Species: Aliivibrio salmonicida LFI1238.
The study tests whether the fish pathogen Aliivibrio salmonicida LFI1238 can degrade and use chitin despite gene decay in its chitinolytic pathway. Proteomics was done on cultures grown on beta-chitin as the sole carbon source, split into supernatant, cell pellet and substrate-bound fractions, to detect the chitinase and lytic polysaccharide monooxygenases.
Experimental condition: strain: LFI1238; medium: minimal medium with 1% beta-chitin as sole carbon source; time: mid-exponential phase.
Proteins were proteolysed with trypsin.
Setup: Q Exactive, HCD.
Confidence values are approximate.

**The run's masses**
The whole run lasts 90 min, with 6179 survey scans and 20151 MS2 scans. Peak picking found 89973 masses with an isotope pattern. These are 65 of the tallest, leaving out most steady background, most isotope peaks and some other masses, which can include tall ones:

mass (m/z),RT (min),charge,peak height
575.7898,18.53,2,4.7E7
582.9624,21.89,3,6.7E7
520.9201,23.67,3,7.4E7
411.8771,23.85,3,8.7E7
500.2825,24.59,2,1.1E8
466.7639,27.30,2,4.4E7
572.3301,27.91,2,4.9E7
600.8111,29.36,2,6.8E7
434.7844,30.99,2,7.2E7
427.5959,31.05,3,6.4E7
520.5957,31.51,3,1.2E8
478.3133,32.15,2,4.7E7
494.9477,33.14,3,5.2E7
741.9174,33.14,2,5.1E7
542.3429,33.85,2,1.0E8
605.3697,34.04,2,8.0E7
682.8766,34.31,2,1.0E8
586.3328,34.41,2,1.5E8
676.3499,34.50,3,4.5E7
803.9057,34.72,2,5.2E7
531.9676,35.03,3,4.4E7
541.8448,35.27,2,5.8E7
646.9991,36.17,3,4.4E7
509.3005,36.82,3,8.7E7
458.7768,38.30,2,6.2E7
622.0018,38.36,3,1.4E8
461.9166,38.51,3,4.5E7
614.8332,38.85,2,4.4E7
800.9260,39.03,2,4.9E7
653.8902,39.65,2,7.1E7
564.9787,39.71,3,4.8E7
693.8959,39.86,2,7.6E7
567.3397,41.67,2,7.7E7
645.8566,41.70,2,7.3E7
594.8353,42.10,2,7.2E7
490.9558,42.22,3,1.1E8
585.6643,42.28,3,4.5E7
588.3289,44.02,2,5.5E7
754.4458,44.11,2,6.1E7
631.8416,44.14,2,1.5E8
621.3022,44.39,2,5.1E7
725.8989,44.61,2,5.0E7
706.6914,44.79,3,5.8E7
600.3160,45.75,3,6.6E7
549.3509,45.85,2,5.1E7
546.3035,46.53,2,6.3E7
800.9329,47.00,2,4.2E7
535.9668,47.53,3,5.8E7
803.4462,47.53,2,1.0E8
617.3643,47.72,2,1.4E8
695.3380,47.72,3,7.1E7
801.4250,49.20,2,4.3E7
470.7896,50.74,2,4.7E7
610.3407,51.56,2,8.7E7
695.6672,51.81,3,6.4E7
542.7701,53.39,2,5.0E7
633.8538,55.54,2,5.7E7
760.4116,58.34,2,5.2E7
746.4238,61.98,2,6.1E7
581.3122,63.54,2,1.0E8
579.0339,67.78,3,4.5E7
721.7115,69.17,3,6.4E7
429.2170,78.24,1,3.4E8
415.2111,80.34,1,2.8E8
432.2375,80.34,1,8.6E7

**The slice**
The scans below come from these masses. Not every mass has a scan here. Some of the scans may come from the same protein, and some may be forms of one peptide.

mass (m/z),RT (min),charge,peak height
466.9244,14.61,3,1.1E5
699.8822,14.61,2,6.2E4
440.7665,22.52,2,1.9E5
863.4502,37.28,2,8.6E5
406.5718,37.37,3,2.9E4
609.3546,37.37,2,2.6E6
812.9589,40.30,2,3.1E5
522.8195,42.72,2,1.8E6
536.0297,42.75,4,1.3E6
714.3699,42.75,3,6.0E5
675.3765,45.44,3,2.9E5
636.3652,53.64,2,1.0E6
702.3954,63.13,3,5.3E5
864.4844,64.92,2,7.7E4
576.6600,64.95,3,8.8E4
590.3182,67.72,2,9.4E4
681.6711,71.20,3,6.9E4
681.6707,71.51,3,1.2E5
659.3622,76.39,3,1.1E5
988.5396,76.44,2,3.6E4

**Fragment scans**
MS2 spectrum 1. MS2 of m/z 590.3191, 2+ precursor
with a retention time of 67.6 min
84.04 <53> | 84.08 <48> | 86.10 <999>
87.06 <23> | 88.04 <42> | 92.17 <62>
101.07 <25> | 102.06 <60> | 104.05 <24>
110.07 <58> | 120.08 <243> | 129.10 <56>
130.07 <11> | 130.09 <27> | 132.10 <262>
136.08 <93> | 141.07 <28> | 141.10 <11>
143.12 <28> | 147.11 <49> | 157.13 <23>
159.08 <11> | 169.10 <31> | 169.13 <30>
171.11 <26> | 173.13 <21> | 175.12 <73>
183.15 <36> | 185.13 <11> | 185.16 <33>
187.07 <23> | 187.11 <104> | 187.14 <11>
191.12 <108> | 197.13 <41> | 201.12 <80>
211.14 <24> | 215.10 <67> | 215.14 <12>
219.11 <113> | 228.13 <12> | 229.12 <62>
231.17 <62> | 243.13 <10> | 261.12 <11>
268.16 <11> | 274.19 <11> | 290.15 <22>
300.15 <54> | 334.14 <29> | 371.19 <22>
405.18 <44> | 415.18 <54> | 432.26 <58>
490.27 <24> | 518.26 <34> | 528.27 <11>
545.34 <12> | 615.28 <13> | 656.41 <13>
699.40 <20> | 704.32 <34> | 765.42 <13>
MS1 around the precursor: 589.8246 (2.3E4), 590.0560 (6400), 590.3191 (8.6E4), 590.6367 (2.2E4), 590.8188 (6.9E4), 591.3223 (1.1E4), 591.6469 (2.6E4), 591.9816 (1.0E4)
Top hit: none found

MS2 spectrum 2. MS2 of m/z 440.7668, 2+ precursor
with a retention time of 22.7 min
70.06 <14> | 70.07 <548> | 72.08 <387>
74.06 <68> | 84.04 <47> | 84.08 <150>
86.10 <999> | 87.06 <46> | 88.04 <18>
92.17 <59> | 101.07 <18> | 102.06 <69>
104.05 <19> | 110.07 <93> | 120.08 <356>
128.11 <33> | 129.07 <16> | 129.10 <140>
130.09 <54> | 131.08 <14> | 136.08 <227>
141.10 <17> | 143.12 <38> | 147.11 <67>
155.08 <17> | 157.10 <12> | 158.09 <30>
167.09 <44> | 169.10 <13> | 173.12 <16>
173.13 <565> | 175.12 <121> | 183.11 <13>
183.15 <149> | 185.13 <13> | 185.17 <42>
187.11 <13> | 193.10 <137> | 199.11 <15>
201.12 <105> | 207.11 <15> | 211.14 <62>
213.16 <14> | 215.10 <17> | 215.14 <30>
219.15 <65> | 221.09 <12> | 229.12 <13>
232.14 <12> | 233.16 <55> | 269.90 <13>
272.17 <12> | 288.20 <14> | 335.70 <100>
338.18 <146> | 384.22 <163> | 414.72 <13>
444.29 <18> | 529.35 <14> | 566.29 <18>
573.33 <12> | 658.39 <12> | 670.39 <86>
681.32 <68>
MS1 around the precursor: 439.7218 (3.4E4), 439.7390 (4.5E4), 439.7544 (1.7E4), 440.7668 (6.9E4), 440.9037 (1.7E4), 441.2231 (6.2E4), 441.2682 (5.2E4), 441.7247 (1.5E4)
Top hit: LPPELVGR
Probability correct: 99%
Runners-up: none close
Protein: GTPase HflX (hflX, B6EMQ6)
Assigned peaks:
70.06 <14> ? | 70.07 <548> immonium P | 72.08 <387> immonium V
74.06 <68> ? | 84.04 <47> immonium E-H2O | 84.08 <150> ?
86.10 <999> immonium L/I | 87.06 <46> ? | 88.04 <18> ?
92.17 <59> ? | 101.07 <18> ? | 102.06 <69> immonium E
104.05 <19> ? | 110.07 <93> ? | 120.08 <356> ?
128.11 <33> ? | 129.07 <16> ? | 129.10 <140> internal VG-CO
130.09 <54> ? | 131.08 <14> ? | 136.08 <227> ?
141.10 <17> ? | 143.12 <38> ? | 147.11 <67> ?
155.08 <17> ? | 157.10 <12> internal VG | 158.09 <30> y1-NH3
167.09 <44> ? | 169.10 <13> ? | 173.12 <16> ?
173.13 <565> ? | 175.12 <121> y1 | 183.11 <13> ?
183.15 <149> a2 | 185.13 <13> ? | 185.17 <42> internal LV-CO
187.11 <13> ? | 193.10 <137> ? | 199.11 <15> ?
201.12 <105> ? | 207.11 <15> ? | 211.14 <62> b2
213.16 <14> internal LV | 215.10 <17> ? | 215.14 <30> ?
219.15 <65> ? | 221.09 <12> ? | 229.12 <13> ?
232.14 <12> y2 | 233.16 <55> ? | 269.90 <13> ?
272.17 <12> ? | 288.20 <14> ? | 335.70 <100> y6^2
338.18 <146> ? | 384.22 <163> y7^2 | 414.72 <13> ?
444.29 <18> y4 | 529.35 <14> ? | 566.29 <18> ?
573.33 <12> y5 | 658.39 <12> ? | 670.39 <86> y6
681.32 <68> ?

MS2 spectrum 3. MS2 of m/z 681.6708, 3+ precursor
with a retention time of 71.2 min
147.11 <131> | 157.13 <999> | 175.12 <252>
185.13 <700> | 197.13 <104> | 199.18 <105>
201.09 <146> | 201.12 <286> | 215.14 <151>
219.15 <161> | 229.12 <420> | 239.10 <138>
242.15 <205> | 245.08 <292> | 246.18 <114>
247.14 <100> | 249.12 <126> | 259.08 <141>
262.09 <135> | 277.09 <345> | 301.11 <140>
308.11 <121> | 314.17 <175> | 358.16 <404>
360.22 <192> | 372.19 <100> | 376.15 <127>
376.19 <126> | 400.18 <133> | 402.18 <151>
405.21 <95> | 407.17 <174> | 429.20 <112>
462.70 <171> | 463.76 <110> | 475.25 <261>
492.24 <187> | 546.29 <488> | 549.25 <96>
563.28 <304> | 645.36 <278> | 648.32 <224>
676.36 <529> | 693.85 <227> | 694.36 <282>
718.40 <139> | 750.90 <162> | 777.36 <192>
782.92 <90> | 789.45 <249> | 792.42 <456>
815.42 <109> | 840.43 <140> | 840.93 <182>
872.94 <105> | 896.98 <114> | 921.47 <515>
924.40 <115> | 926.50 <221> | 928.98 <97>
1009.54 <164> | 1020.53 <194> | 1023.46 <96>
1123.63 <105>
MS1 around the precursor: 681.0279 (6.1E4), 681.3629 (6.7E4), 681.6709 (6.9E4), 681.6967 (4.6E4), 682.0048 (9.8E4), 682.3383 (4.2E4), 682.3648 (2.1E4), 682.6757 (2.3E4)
Top hit: LQC[Carbamidomethyl]FVEM[Oxidation]VVEFVADNVK
Probability correct: 99%
Runners-up: none close
Protein: ATP synthase subunit a (atpB, B6EHU3)
Assigned peaks:
147.11 <131> y1 | 157.13 <999> ? | 175.12 <252> ?
185.13 <700> ? | 197.13 <104> ? | 199.18 <105> ?
201.09 <146> ? | 201.12 <286> ? | 215.14 <151> ?
219.15 <161> ? | 229.12 <420> ? | 239.10 <138> ?
242.15 <205> b2 | 245.08 <292> ? | 246.18 <114> y2
247.14 <100> ? | 249.12 <126> ? | 259.08 <141> ?
262.09 <135> ? | 277.09 <345> ? | 301.11 <140> internal ADN
308.11 <121> ? | 314.17 <175> ? | 358.16 <404> ?
360.22 <192> y3 | 372.19 <100> ? | 376.15 <127> internal VEM[Oxidation]
376.19 <126> internal FVE | 400.18 <133> internal VADN | 402.18 <151> b3
405.21 <95> ? | 407.17 <174> internal C[Carbamidomethyl]FV | 429.20 <112> ?
462.70 <171> ? | 463.76 <110> ? | 475.25 <261> y4
492.24 <187> ? | 546.29 <488> y5 | 549.25 <96> b4
563.28 <304> ? | 645.36 <278> y6 | 648.32 <224> b5
676.36 <529> ? | 693.85 <227> ? | 694.36 <282> ?
718.40 <139> ? | 750.90 <162> ? | 777.36 <192> b6
782.92 <90> ? | 789.45 <249> ? | 792.42 <456> y7
815.42 <109> ? | 840.43 <140> ? | 840.93 <182> ?
872.94 <105> ? | 896.98 <114> ? | 921.47 <515> y8
924.40 <115> b7 | 926.50 <221> ? | 928.98 <97> ?
1009.54 <164> ? | 1020.53 <194> y9 | 1023.46 <96> b8
1123.63 <105> ?
Probably mixed in: ALLDEIAELM[Oxidation]HILASTER (3+, m/z 681.03): y1 175.12, b2 185.13, y3 405.21, y4 492.24, y5 563.28, y6 676.36, y7 789.45, y8 926.50

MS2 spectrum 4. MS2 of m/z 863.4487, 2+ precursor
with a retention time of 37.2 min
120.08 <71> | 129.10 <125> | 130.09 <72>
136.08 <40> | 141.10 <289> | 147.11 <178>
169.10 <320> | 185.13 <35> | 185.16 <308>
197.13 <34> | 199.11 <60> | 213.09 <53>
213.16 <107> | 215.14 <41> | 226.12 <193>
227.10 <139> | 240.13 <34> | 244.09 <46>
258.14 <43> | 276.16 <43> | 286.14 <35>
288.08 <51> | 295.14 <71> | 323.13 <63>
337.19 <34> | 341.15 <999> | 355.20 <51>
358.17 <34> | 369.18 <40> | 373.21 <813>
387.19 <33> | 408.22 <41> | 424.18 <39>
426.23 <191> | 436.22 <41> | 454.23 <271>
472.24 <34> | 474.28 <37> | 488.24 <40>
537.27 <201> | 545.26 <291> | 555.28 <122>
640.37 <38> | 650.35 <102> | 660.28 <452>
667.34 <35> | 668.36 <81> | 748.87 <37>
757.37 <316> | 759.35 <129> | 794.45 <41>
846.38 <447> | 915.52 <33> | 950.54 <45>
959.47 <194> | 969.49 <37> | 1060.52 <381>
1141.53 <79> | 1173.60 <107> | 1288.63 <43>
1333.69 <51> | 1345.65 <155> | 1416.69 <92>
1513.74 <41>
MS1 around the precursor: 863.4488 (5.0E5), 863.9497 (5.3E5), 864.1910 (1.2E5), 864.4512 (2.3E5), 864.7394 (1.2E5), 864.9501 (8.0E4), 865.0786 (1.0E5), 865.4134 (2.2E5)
Top hit: DNAKNTLYLQMSSLK
Probability correct: 60%
Runners-up: other - 40%
Assigned peaks:
120.08 <71> ? | 129.10 <125> y1-H2O | 130.09 <72> y1-NH3
136.08 <40> immonium Y | 141.10 <289> ? | 147.11 <178> y1
169.10 <320> ? | 185.13 <35> ? | 185.16 <308> ?
197.13 <34> ? | 199.11 <60> ? | 213.09 <53> ?
213.16 <107> ? | 215.14 <41> ? | 226.12 <193> ?
227.10 <139> ? | 240.13 <34> ? | 244.09 <46> ?
258.14 <43> ? | 276.16 <43> ? | 286.14 <35> ?
288.08 <51> ? | 295.14 <71> ? | 323.13 <63> ?
337.19 <34> ? | 341.15 <999> ? | 355.20 <51> ?
358.17 <34> ? | 369.18 <40> ? | 373.21 <813> ?
387.19 <33> ? | 408.22 <41> ? | 424.18 <39> ?
426.23 <191> ? | 436.22 <41> ? | 454.23 <271> ?
472.24 <34> ? | 474.28 <37> ? | 488.24 <40> ?
537.27 <201> ? | 545.26 <291> ? | 555.28 <122> ?
640.37 <38> ? | 650.35 <102> ? | 660.28 <452> ?
667.34 <35> ? | 668.36 <81> ? | 748.87 <37> ?
757.37 <316> b7 | 759.35 <129> ? | 794.45 <41> ?
846.38 <447> ? | 915.52 <33> ? | 950.54 <45> ?
959.47 <194> ? | 969.49 <37> y8 | 1060.52 <381> ?
1141.53 <79> ? | 1173.60 <107> ? | 1288.63 <43> ?
1333.69 <51> ? | 1345.65 <155> ? | 1416.69 <92> ?
1513.74 <41> ?

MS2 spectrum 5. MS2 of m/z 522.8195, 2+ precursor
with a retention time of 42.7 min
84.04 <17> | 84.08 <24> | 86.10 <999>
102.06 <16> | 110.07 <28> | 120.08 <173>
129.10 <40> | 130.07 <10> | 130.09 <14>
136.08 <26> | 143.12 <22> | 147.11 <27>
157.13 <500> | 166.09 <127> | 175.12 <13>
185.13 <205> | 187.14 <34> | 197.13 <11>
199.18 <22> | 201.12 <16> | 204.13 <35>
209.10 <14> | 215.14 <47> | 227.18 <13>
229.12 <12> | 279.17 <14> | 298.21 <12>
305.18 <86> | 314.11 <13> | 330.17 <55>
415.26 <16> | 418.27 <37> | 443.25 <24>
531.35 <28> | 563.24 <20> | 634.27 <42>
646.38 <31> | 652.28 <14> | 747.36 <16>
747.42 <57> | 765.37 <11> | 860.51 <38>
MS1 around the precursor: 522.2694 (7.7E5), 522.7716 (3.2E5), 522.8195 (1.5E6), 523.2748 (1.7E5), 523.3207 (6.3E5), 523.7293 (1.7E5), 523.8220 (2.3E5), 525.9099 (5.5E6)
Top hit: AIITDILTGK
Probability correct: 99%
Runners-up: none close
Protein: Anthranilate phosphoribosyltransferase (trpD, B6EJA5)
Assigned peaks:
84.04 <17> ? | 84.08 <24> immonium K-NH3 | 86.10 <999> immonium L/I
102.06 <16> ? | 110.07 <28> ? | 120.08 <173> ?
129.10 <40> y1-H2O | 130.07 <10> ? | 130.09 <14> y1-NH3
136.08 <26> ? | 143.12 <22> ? | 147.11 <27> y1
157.13 <500> a2 | 166.09 <127> ? | 175.12 <13> ?
185.13 <205> b2 | 187.14 <34> internal IT-CO | 197.13 <11> internal IT-H2O
199.18 <22> internal II-CO | 201.12 <16> internal DI-CO | 204.13 <35> y2
209.10 <14> ? | 215.14 <47> internal IT | 227.18 <13> internal II
229.12 <12> internal DI | 279.17 <14> ? | 298.21 <12> b3
305.18 <86> y3 | 314.11 <13> ? | 330.17 <55> internal ITD
415.26 <16> ? | 418.27 <37> y4 | 443.25 <24> internal IITD
531.35 <28> y5 | 563.24 <20> ? | 634.27 <42> ?
646.38 <31> y6 | 652.28 <14> ? | 747.36 <16> ?
747.42 <57> y7 | 765.37 <11> ? | 860.51 <38> y8

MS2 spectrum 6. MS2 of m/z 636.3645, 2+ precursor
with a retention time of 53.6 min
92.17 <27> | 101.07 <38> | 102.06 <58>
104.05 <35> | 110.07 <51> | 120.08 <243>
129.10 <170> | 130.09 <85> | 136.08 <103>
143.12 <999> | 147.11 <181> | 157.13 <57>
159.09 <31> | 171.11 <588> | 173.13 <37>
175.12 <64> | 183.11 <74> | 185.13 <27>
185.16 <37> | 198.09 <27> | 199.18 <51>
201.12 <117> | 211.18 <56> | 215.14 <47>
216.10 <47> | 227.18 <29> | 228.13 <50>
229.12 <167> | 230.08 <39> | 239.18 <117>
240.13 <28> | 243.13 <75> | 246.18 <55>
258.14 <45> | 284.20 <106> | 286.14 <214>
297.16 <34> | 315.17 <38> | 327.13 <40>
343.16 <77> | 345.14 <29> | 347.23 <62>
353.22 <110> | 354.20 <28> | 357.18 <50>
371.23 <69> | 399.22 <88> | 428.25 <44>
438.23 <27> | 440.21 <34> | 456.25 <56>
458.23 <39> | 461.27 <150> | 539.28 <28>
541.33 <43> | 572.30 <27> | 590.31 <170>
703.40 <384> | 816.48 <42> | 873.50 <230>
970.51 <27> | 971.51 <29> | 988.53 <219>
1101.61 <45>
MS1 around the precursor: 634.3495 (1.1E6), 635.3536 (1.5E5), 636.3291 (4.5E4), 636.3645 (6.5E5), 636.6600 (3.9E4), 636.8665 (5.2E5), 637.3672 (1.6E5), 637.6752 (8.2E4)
Top hit: GLLDGILENTVK
Probability correct: 99%
Runners-up: none close
Protein: Purine nucleoside phosphorylase (VSAL_I0665, B6EGD5)
Assigned peaks:
92.17 <27> ? | 101.07 <38> ? | 102.06 <58> immonium E
104.05 <35> ? | 110.07 <51> ? | 120.08 <243> ?
129.10 <170> y1-H2O | 130.09 <85> y1-NH3 | 136.08 <103> ?
143.12 <999> a2 | 147.11 <181> y1 | 157.13 <57> ?
159.09 <31> ? | 171.11 <588> b2 | 173.13 <37> internal TV-CO
175.12 <64> ? | 183.11 <74> internal TV-H2O | 185.13 <27> ?
185.16 <37> ? | 198.09 <27> internal NT-H2O | 199.18 <51> internal LL-CO
201.12 <117> internal TV | 211.18 <56> ? | 215.14 <47> internal LE-CO
216.10 <47> internal NT | 227.18 <29> internal LL | 228.13 <50> ?
229.12 <167> internal LD | 230.08 <39> ? | 239.18 <117> ?
240.13 <28> ? | 243.13 <75> internal LE | 246.18 <55> y2
258.14 <45> ? | 284.20 <106> b3 | 286.14 <214> internal LDG
297.16 <34> internal NTV-H2O | 315.17 <38> internal NTV | 327.13 <40> internal ENT-H2O
343.16 <77> ? | 345.14 <29> internal ENT | 347.23 <62> y3
353.22 <110> ? | 354.20 <28> ? | 357.18 <50> internal LEN
371.23 <69> a4 | 399.22 <88> b4 | 428.25 <44> y8-H2O^2
438.23 <27> b5-H2O | 440.21 <34> ? | 456.25 <56> b5
458.23 <39> internal LENT | 461.27 <150> y4 | 539.28 <28> ?
541.33 <43> ? | 572.30 <27> y5-H2O | 590.31 <170> y5
703.40 <384> y6 | 816.48 <42> y7 | 873.50 <230> y8
970.51 <27> y9-H2O | 971.51 <29> y9-NH3 | 988.53 <219> y9
1101.61 <45> y10

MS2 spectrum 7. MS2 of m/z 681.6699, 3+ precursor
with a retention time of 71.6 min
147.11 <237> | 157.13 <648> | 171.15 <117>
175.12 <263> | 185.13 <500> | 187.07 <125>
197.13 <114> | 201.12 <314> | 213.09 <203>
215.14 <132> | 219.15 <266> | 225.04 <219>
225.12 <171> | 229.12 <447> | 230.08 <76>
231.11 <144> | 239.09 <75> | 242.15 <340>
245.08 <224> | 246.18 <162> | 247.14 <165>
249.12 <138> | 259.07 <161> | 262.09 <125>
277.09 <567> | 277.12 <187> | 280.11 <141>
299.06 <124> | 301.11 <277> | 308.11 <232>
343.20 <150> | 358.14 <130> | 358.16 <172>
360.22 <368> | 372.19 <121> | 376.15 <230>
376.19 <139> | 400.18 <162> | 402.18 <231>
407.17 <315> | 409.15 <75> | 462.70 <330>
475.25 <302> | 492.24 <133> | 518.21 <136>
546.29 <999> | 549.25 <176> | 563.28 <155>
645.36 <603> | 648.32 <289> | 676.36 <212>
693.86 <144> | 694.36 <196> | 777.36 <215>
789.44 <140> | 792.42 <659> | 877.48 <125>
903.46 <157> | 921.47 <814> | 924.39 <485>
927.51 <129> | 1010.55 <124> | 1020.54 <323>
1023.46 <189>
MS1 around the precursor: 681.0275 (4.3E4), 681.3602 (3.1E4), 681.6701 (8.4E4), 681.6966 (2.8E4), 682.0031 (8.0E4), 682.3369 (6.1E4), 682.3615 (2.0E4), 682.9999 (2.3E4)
Same precursor as scan 3 and at about the same time. Shared peaks include that scan's y2, y3, y4, y5, y6, y7, y8 and y9.
Top hit: LQC[Carbamidomethyl]FVEM[Oxidation]VVEFVADNVK
Probability correct: 99%
Runners-up: none close
Protein: ATP synthase subunit a (atpB, B6EHU3)
Assigned peaks:
147.11 <237> y1 | 157.13 <648> ? | 171.15 <117> ?
175.12 <263> ? | 185.13 <500> ? | 187.07 <125> internal AD
197.13 <114> ? | 201.12 <314> internal VE-CO | 213.09 <203> ?
215.14 <132> ? | 219.15 <266> internal FV-CO | 225.04 <219> ?
225.12 <171> b2-NH3 | 229.12 <447> internal VE | 230.08 <76> internal DN
231.11 <144> ? | 239.09 <75> ? | 242.15 <340> b2
245.08 <224> ? | 246.18 <162> y2 | 247.14 <165> internal FV
249.12 <138> internal EF-CO | 259.07 <161> internal EM[Oxidation]-H2O | 262.09 <125> ?
277.09 <567> internal EM[Oxidation] | 277.12 <187> internal EF | 280.11 <141> internal C[Carbamidomethyl]F-CO
299.06 <124> ? | 301.11 <277> internal ADN | 308.11 <232> internal C[Carbamidomethyl]F
343.20 <150> y3-NH3 | 358.14 <130> internal VEM[Oxidation]-H2O | 358.16 <172> ?
360.22 <368> y3 | 372.19 <121> ? | 376.15 <230> internal VEM[Oxidation]
376.19 <139> internal FVE | 400.18 <162> internal VADN | 402.18 <231> b3
407.17 <315> internal C[Carbamidomethyl]FV | 409.15 <75> ? | 462.70 <330> ?
475.25 <302> y4 | 492.24 <133> ? | 518.21 <136> ?
546.29 <999> y5 | 549.25 <176> b4 | 563.28 <155> ?
645.36 <603> y6 | 648.32 <289> b5 | 676.36 <212> ?
693.86 <144> ? | 694.36 <196> ? | 777.36 <215> b6
789.44 <140> ? | 792.42 <659> y7 | 877.48 <125> ?
903.46 <157> y8-H2O | 921.47 <814> y8 | 924.39 <485> b7
927.51 <129> ? | 1010.55 <124> ? | 1020.54 <323> y9
1023.46 <189> b8
Probably mixed in: ALLDEIAELM[Oxidation]HILASTER (3+, m/z 681.03): y1 175.12, b2 185.13, y4 492.24, y5 563.28, y6 676.36, y7 789.44

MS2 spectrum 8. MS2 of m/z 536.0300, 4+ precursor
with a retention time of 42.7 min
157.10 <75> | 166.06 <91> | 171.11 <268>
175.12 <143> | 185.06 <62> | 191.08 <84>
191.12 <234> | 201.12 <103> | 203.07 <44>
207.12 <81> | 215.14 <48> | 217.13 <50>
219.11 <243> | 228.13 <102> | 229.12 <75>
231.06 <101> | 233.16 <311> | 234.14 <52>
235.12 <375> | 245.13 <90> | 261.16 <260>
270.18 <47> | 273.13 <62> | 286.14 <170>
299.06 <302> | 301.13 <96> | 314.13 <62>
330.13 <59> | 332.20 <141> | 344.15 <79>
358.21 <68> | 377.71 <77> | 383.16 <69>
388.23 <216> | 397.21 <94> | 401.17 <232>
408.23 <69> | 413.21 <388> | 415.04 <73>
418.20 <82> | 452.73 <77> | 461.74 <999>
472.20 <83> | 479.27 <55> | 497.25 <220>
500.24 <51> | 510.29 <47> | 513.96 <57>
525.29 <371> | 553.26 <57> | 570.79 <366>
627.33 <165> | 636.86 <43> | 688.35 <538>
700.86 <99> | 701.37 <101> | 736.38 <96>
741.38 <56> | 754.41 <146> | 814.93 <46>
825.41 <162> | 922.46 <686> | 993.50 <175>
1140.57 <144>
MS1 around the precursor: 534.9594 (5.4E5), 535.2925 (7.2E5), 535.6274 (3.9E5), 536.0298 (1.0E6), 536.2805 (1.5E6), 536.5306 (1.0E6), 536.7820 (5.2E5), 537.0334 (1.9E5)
Top hit: AVDDLGVAFLFAPHYHGGVR
Probability correct: 99%
Runners-up: none close
Protein: Anthranilate phosphoribosyltransferase (trpD, B6EJA5)
Assigned peaks:
157.10 <75> internal GV | 166.06 <91> ? | 171.11 <268> b2
175.12 <143> y1 | 185.06 <62> ? | 191.08 <84> ?
191.12 <234> internal AF-CO | 201.12 <103> internal DL-CO | 203.07 <44> internal DD-CO
207.12 <81> internal PH-CO | 215.14 <48> ? | 217.13 <50> ?
219.11 <243> internal AF | 228.13 <102> internal GVA | 229.12 <75> internal DL
231.06 <101> internal DD | 233.16 <311> internal FL-CO | 234.14 <52> ?
235.12 <375> internal PH | 245.13 <90> ? | 261.16 <260> internal FL
270.18 <47> internal LGV | 273.13 <62> internal HY-CO | 286.14 <170> b3
299.06 <302> ? | 301.13 <96> internal HY | 314.13 <62> ?
330.13 <59> internal VDD | 332.20 <141> internal AFL | 344.15 <79> internal DDL
358.21 <68> ? | 377.71 <77> ? | 383.16 <69> b4-H2O
388.23 <216> y4 | 397.21 <94> ? | 401.17 <232> b4
408.23 <69> internal FLF | 413.21 <388> y7^2 | 415.04 <73> ?
418.20 <82> ? | 452.73 <77> ? | 461.74 <999> y8^2
472.20 <83> ? | 479.27 <55> internal AFLF | 497.25 <220> y9^2
500.24 <51> ? | 510.29 <47> ? | 513.96 <57> ?
525.29 <371> y5 | 553.26 <57> b6-H2O | 570.79 <366> y10^2
627.33 <165> y11^2 | 636.86 <43> ? | 688.35 <538> y6
700.86 <99> y12^2 | 701.37 <101> y12^2 M+1 | 736.38 <96> y13^2
741.38 <56> b8 | 754.41 <146> ? | 814.93 <46> ?
825.41 <162> y7 | 922.46 <686> y8 | 993.50 <175> y9
1140.57 <144> y10

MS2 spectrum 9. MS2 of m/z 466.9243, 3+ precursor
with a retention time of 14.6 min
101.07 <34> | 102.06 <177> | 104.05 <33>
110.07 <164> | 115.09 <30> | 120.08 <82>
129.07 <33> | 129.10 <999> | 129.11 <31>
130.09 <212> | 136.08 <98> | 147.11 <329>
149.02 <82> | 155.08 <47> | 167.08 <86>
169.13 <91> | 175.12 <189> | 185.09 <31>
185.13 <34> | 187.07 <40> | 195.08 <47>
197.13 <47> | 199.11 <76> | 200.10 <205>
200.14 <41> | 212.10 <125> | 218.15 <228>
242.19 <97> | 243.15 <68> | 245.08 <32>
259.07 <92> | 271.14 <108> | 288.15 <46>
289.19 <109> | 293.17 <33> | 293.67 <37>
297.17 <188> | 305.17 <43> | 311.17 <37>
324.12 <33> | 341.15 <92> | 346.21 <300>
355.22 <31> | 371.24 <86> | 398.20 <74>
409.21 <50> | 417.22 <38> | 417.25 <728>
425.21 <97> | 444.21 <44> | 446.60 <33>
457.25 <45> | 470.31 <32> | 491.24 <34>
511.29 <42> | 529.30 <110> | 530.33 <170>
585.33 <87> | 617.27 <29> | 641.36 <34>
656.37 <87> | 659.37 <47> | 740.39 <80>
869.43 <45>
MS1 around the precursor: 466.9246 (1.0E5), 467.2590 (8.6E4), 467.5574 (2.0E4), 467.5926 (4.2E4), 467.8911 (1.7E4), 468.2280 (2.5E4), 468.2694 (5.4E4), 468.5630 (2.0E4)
Top hit: IKGETPNEIAGAAK
Probability correct: 99%
Runners-up: none close
Protein: Anthranilate phosphoribosyltransferase (trpD, B6EJA5)
Assigned peaks:
101.07 <34> ? | 102.06 <177> immonium E | 104.05 <33> ?
110.07 <164> ? | 115.09 <30> ? | 120.08 <82> ?
129.07 <33> ? | 129.10 <999> y1-H2O | 129.11 <31> ?
130.09 <212> y1-NH3 | 136.08 <98> ? | 147.11 <329> y1
149.02 <82> ? | 155.08 <47> ? | 167.08 <86> ?
169.13 <91> ? | 175.12 <189> ? | 185.09 <31> ?
185.13 <34> ? | 187.07 <40> ? | 195.08 <47> ?
197.13 <47> ? | 199.11 <76> ? | 200.10 <205> internal AGA
200.14 <41> y2-H2O | 212.10 <125> ? | 218.15 <228> y2
242.19 <97> b2 | 243.15 <68> ? | 245.08 <32> ?
259.07 <92> ? | 271.14 <108> internal AGAA | 288.15 <46> ?
289.19 <109> y3 | 293.17 <33> ? | 293.67 <37> ?
297.17 <188> ? | 305.17 <43> b6-NH3^2 | 311.17 <37> ?
324.12 <33> ? | 341.15 <92> internal PNE | 346.21 <300> y4
355.22 <31> ? | 371.24 <86> ? | 398.20 <74> ?
409.21 <50> ? | 417.22 <38> ? | 417.25 <728> y5
425.21 <97> ? | 444.21 <44> ? | 446.60 <33> ?
457.25 <45> ? | 470.31 <32> ? | 491.24 <34> ?
511.29 <42> b5-H2O | 529.30 <110> b5 | 530.33 <170> y6
585.33 <87> ? | 617.27 <29> ? | 641.36 <34> y7-H2O
656.37 <87> ? | 659.37 <47> y7 | 740.39 <80> b7
869.43 <45> b8

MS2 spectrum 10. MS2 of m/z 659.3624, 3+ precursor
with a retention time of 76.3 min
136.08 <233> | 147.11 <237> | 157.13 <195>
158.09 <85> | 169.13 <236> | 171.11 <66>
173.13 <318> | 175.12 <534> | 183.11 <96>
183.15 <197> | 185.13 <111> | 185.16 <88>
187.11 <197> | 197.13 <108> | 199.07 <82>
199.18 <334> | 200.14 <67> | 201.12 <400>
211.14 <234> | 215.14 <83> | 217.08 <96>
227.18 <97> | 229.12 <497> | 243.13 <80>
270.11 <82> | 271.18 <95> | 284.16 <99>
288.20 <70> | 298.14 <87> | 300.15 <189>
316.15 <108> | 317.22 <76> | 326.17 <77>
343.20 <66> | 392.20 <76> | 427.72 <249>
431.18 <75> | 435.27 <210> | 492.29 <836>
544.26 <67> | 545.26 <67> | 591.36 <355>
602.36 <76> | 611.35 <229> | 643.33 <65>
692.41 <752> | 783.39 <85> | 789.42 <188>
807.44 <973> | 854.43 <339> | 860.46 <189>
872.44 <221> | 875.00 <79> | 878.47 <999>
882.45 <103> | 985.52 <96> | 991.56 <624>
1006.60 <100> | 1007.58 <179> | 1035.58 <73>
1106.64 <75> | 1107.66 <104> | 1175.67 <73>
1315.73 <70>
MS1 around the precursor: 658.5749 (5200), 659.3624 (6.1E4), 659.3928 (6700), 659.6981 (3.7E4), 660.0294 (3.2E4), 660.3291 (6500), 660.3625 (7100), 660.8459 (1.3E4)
Top hit: IDVTDVGTAILADTVGFIR
Probability correct: 99%
Runners-up: none close
Protein: GTPase HflX (hflX, B6EMQ6)
Assigned peaks:
136.08 <233> ? | 147.11 <237> ? | 157.13 <195> internal AI-CO
158.09 <85> y1-NH3 | 169.13 <236> ? | 171.11 <66> ?
173.13 <318> ? | 175.12 <534> y1 | 183.11 <96> ?
183.15 <197> ? | 185.13 <111> internal AI | 185.16 <88> ?
187.11 <197> ? | 197.13 <108> ? | 199.07 <82> internal TD-H2O
199.18 <334> internal IL-CO | 200.14 <67> ? | 201.12 <400> a2
211.14 <234> ? | 215.14 <83> ? | 217.08 <96> internal TD
227.18 <97> internal IL | 229.12 <497> b2 | 243.13 <80> ?
270.11 <82> ? | 271.18 <95> y2-NH3 | 284.16 <99> ?
288.20 <70> y2 | 298.14 <87> internal DVT-H2O | 300.15 <189> internal LAD
316.15 <108> internal DVT | 317.22 <76> ? | 326.17 <77> ?
343.20 <66> internal GTAI | 392.20 <76> ? | 427.72 <249> ?
431.18 <75> internal DVTD | 435.27 <210> y3 | 492.29 <836> y4
544.26 <67> b5 | 545.26 <67> ? | 591.36 <355> y5
602.36 <76> ? | 611.35 <229> ? | 643.33 <65> b6
692.41 <752> y6 | 783.39 <85> b8-H2O | 789.42 <188> y7-H2O
807.44 <973> y7 | 854.43 <339> b9-H2O | 860.46 <189> y8-H2O
872.44 <221> b9 | 875.00 <79> ? | 878.47 <999> y8
882.45 <103> ? | 985.52 <96> b10 | 991.56 <624> y9
1006.60 <100> ? | 1007.58 <179> ? | 1035.58 <73> ?
1106.64 <75> ? | 1107.66 <104> ? | 1175.67 <73> y11
1315.73 <70> y13-H2O

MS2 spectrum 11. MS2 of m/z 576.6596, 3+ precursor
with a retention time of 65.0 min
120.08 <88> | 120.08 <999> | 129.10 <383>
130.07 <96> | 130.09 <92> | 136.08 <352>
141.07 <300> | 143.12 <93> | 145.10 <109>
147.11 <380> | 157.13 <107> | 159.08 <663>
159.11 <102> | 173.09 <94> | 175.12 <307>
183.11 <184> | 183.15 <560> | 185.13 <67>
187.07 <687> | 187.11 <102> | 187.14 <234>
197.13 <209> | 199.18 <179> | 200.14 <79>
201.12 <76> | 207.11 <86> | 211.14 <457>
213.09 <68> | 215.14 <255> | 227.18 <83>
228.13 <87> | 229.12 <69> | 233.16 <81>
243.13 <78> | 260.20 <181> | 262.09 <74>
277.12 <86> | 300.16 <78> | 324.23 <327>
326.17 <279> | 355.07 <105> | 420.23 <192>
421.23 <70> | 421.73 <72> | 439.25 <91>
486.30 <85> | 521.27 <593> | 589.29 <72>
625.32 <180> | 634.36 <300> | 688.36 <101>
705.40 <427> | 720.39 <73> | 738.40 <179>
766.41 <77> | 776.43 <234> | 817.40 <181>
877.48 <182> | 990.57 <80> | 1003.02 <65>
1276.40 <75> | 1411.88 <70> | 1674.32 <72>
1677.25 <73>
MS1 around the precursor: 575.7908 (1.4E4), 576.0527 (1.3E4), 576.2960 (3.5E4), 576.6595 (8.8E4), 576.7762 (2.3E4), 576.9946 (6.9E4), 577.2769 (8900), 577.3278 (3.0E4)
Top hit: GELDPILLTAALTC[Carbamidomethyl]LK
Probability correct: 99%
Runners-up: none close
Protein: Anthranilate phosphoribosyltransferase (trpD, B6EJA5)
Assigned peaks:
120.08 <88> ? | 120.08 <999> ? | 129.10 <383> y1-H2O
130.07 <96> ? | 130.09 <92> y1-NH3 | 136.08 <352> ?
141.07 <300> ? | 143.12 <93> ? | 145.10 <109> ?
147.11 <380> y1 | 157.13 <107> ? | 159.08 <663> a2
159.11 <102> ? | 173.09 <94> ? | 175.12 <307> ?
183.11 <184> ? | 183.15 <560> ? | 185.13 <67> ?
187.07 <687> b2 | 187.11 <102> ? | 187.14 <234> ?
197.13 <209> ? | 199.18 <179> ? | 200.14 <79> ?
201.12 <76> ? | 207.11 <86> ? | 211.14 <457> ?
213.09 <68> ? | 215.14 <255> ? | 227.18 <83> ?
228.13 <87> ? | 229.12 <69> ? | 233.16 <81> ?
243.13 <78> ? | 260.20 <181> y2 | 262.09 <74> ?
277.12 <86> ? | 300.16 <78> b3 | 324.23 <327> internal PIL
326.17 <279> internal LDP | 355.07 <105> ? | 420.23 <192> y3
421.23 <70> ? | 421.73 <72> ? | 439.25 <91> internal LDPI
486.30 <85> ? | 521.27 <593> y4 | 589.29 <72> ?
625.32 <180> b6 | 634.36 <300> y5 | 688.36 <101> y6-NH3
705.40 <427> y6 | 720.39 <73> b7-H2O | 738.40 <179> b7
766.41 <77> ? | 776.43 <234> y7 | 817.40 <181> ?
877.48 <182> y8 | 990.57 <80> y9 | 1003.02 <65> ?
1276.40 <75> ? | 1411.88 <70> ? | 1674.32 <72> ?
1677.25 <73> ?

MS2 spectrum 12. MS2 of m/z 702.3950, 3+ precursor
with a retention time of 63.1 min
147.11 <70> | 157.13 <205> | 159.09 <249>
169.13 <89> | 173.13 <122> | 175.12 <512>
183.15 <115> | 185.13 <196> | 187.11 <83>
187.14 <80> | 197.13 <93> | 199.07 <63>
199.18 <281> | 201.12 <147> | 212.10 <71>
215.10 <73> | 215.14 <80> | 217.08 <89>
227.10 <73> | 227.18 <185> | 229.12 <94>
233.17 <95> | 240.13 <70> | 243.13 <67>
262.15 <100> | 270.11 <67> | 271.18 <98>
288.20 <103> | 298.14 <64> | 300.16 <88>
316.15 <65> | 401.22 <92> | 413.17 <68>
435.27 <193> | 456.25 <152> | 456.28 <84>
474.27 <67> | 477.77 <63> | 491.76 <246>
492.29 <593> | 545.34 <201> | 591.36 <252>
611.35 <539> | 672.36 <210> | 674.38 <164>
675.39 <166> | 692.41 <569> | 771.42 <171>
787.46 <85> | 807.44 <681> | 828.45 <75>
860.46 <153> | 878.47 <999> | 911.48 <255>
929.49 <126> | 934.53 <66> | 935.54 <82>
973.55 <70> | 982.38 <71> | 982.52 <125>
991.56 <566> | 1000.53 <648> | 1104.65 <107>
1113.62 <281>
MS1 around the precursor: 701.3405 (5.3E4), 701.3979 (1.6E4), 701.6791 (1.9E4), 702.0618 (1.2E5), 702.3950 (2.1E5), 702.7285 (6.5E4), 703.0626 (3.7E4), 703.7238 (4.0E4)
Top hit: KIDVTDVGTAILADTVGFIR isolated at M+1
Probability correct: 99%
Runners-up: none close
Protein: GTPase HflX (hflX, B6EMQ6)
Assigned peaks:
147.11 <70> ? | 157.13 <205> internal AI-CO | 159.09 <249> ?
169.13 <89> ? | 173.13 <122> internal VT-CO | 175.12 <512> y1
183.15 <115> ? | 185.13 <196> internal AI | 187.11 <83> internal DV-CO
187.14 <80> ? | 197.13 <93> ? | 199.07 <63> internal TD-H2O
199.18 <281> internal IL-CO | 201.12 <147> internal VT | 212.10 <71> ?
215.10 <73> internal DV | 215.14 <80> ? | 217.08 <89> internal TD
227.10 <73> ? | 227.18 <185> internal IL | 229.12 <94> internal ID
233.17 <95> ? | 240.13 <70> ? | 243.13 <67> ?
262.15 <100> ? | 270.11 <67> ? | 271.18 <98> y2-NH3
288.20 <103> y2 | 298.14 <64> internal DVT-H2O | 300.16 <88> internal LAD
316.15 <65> internal DVT | 401.22 <92> ? | 413.17 <68> ?
435.27 <193> y3 | 456.25 <152> b9-H2O^2 | 456.28 <84> b4
474.27 <67> ? | 477.77 <63> ? | 491.76 <246> b10-H2O^2
492.29 <593> y4 | 545.34 <201> ? | 591.36 <252> y5
611.35 <539> ? | 672.36 <210> b6 | 674.38 <164> ?
675.39 <166> y6-NH3 | 692.41 <569> y6 | 771.42 <171> b7
787.46 <85> ? | 807.44 <681> y7 | 828.45 <75> b8
860.46 <153> y8-H2O | 878.47 <999> y8 | 911.48 <255> b9-H2O
929.49 <126> b9 | 934.53 <66> ? | 935.54 <82> ?
973.55 <70> y9-H2O | 982.38 <71> ? | 982.52 <125> b10-H2O
991.56 <566> y9 | 1000.53 <648> b10 | 1104.65 <107> y10
1113.62 <281> b11

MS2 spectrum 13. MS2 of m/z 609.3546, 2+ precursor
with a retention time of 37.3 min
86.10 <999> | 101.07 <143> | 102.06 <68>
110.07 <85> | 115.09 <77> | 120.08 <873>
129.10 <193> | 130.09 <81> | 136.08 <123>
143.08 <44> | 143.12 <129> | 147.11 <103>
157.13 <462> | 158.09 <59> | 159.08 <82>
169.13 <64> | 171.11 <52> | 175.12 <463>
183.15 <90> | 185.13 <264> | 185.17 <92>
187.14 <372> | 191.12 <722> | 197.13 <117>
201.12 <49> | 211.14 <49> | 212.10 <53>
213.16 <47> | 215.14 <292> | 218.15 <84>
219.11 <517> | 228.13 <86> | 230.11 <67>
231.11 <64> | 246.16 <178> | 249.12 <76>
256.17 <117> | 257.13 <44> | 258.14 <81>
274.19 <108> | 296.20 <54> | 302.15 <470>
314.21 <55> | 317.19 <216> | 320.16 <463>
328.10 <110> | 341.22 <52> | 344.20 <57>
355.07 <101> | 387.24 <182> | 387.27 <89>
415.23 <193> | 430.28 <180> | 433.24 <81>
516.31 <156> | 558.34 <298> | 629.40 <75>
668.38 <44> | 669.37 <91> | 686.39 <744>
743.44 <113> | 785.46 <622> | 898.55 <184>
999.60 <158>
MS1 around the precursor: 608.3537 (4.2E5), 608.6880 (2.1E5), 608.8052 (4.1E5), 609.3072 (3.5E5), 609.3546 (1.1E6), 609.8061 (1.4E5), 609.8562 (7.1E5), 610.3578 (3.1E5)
Top hit: AFTLVQQLAAR
Probability correct: 99%
Runners-up: none close
Protein: Anthranilate phosphoribosyltransferase (trpD, B6EJA5)
Assigned peaks:
86.10 <999> immonium L/I | 101.07 <143> immonium Q | 102.06 <68> ?
110.07 <85> ? | 115.09 <77> internal AA-CO | 120.08 <873> immonium F
129.10 <193> ? | 130.09 <81> ? | 136.08 <123> ?
143.08 <44> internal AA | 143.12 <129> ? | 147.11 <103> ?
157.13 <462> internal LA-CO | 158.09 <59> y1-NH3 | 159.08 <82> ?
169.13 <64> ? | 171.11 <52> ? | 175.12 <463> y1
183.15 <90> ? | 185.13 <264> internal LA | 185.17 <92> internal LV-CO
187.14 <372> internal TL-CO | 191.12 <722> a2 | 197.13 <117> internal TL-H2O
201.12 <49> ? | 211.14 <49> ? | 212.10 <53> ?
213.16 <47> internal LV | 215.14 <292> internal TL | 218.15 <84> ?
219.11 <517> b2 | 228.13 <86> internal VQ | 230.11 <67> ?
231.11 <64> internal FT-H2O | 246.16 <178> y2 | 249.12 <76> internal FT
256.17 <117> internal LAA | 257.13 <44> internal QQ | 258.14 <81> ?
274.19 <108> ? | 296.20 <54> internal TLV-H2O | 302.15 <470> b3-H2O
314.21 <55> internal TLV | 317.19 <216> y3 | 320.16 <463> b3
328.10 <110> ? | 341.22 <52> internal LVQ | 344.20 <57> ?
355.07 <101> ? | 387.24 <182> ? | 387.27 <89> ?
415.23 <193> b4-H2O | 430.28 <180> y4 | 433.24 <81> b4
516.31 <156> ? | 558.34 <298> y5 | 629.40 <75> ?
668.38 <44> ? | 669.37 <91> y6-NH3 | 686.39 <744> y6
743.44 <113> ? | 785.46 <622> y7 | 898.55 <184> y8
999.60 <158> y9

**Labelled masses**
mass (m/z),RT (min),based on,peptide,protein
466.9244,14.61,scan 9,IKGETPNEIAGAAK,trpD
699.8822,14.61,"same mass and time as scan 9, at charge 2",IKGETPNEIAGAAK,trpD
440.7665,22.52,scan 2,LPPELVGR,hflX
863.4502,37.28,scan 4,DNAKNTLYLQMSSLK (uncertain),-
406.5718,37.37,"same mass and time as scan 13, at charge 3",AFTLVQQLAAR,trpD
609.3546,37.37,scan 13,AFTLVQQLAAR,trpD
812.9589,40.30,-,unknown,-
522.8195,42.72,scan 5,AIITDILTGK,trpD
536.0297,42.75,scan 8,AVDDLGVAFLFAPHYHGGVR,trpD
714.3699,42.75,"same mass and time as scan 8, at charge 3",AVDDLGVAFLFAPHYHGGVR,trpD
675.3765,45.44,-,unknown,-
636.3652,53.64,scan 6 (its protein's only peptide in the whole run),GLLDGILENTVK,Purine nucleoside phosphorylase (B6EGD5) (rests on one peptide)
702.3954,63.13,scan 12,KIDVTDVGTAILADTVGFIR isolated at M+1,hflX
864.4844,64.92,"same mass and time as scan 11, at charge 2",GELDPILLTAALTC[Carbamidomethyl]LK,trpD
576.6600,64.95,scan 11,GELDPILLTAALTC[Carbamidomethyl]LK,trpD
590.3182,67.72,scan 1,unknown,-
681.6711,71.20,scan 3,LQC[Carbamidomethyl]FVEM[Oxidation]VVEFVADNVK,atpB
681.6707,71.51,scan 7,LQC[Carbamidomethyl]FVEM[Oxidation]VVEFVADNVK,atpB
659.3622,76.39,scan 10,IDVTDVGTAILADTVGFIR,hflX
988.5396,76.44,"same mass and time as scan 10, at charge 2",IDVTDVGTAILADTVGFIR,hflX

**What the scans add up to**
- Scans 2, 10 and 12: 3 peptides of GTPase HflX (hflX, B6EMQ6). These scans cover residues 238-257 and 372-379 of its 439 residues.
- Scans 5, 8, 9, 11 and 13: 5 peptides of Anthranilate phosphoribosyltransferase (trpD, B6EJA5). These scans cover residues 32-61, 143-162, 274-283 and 324-334 of its 335 residues.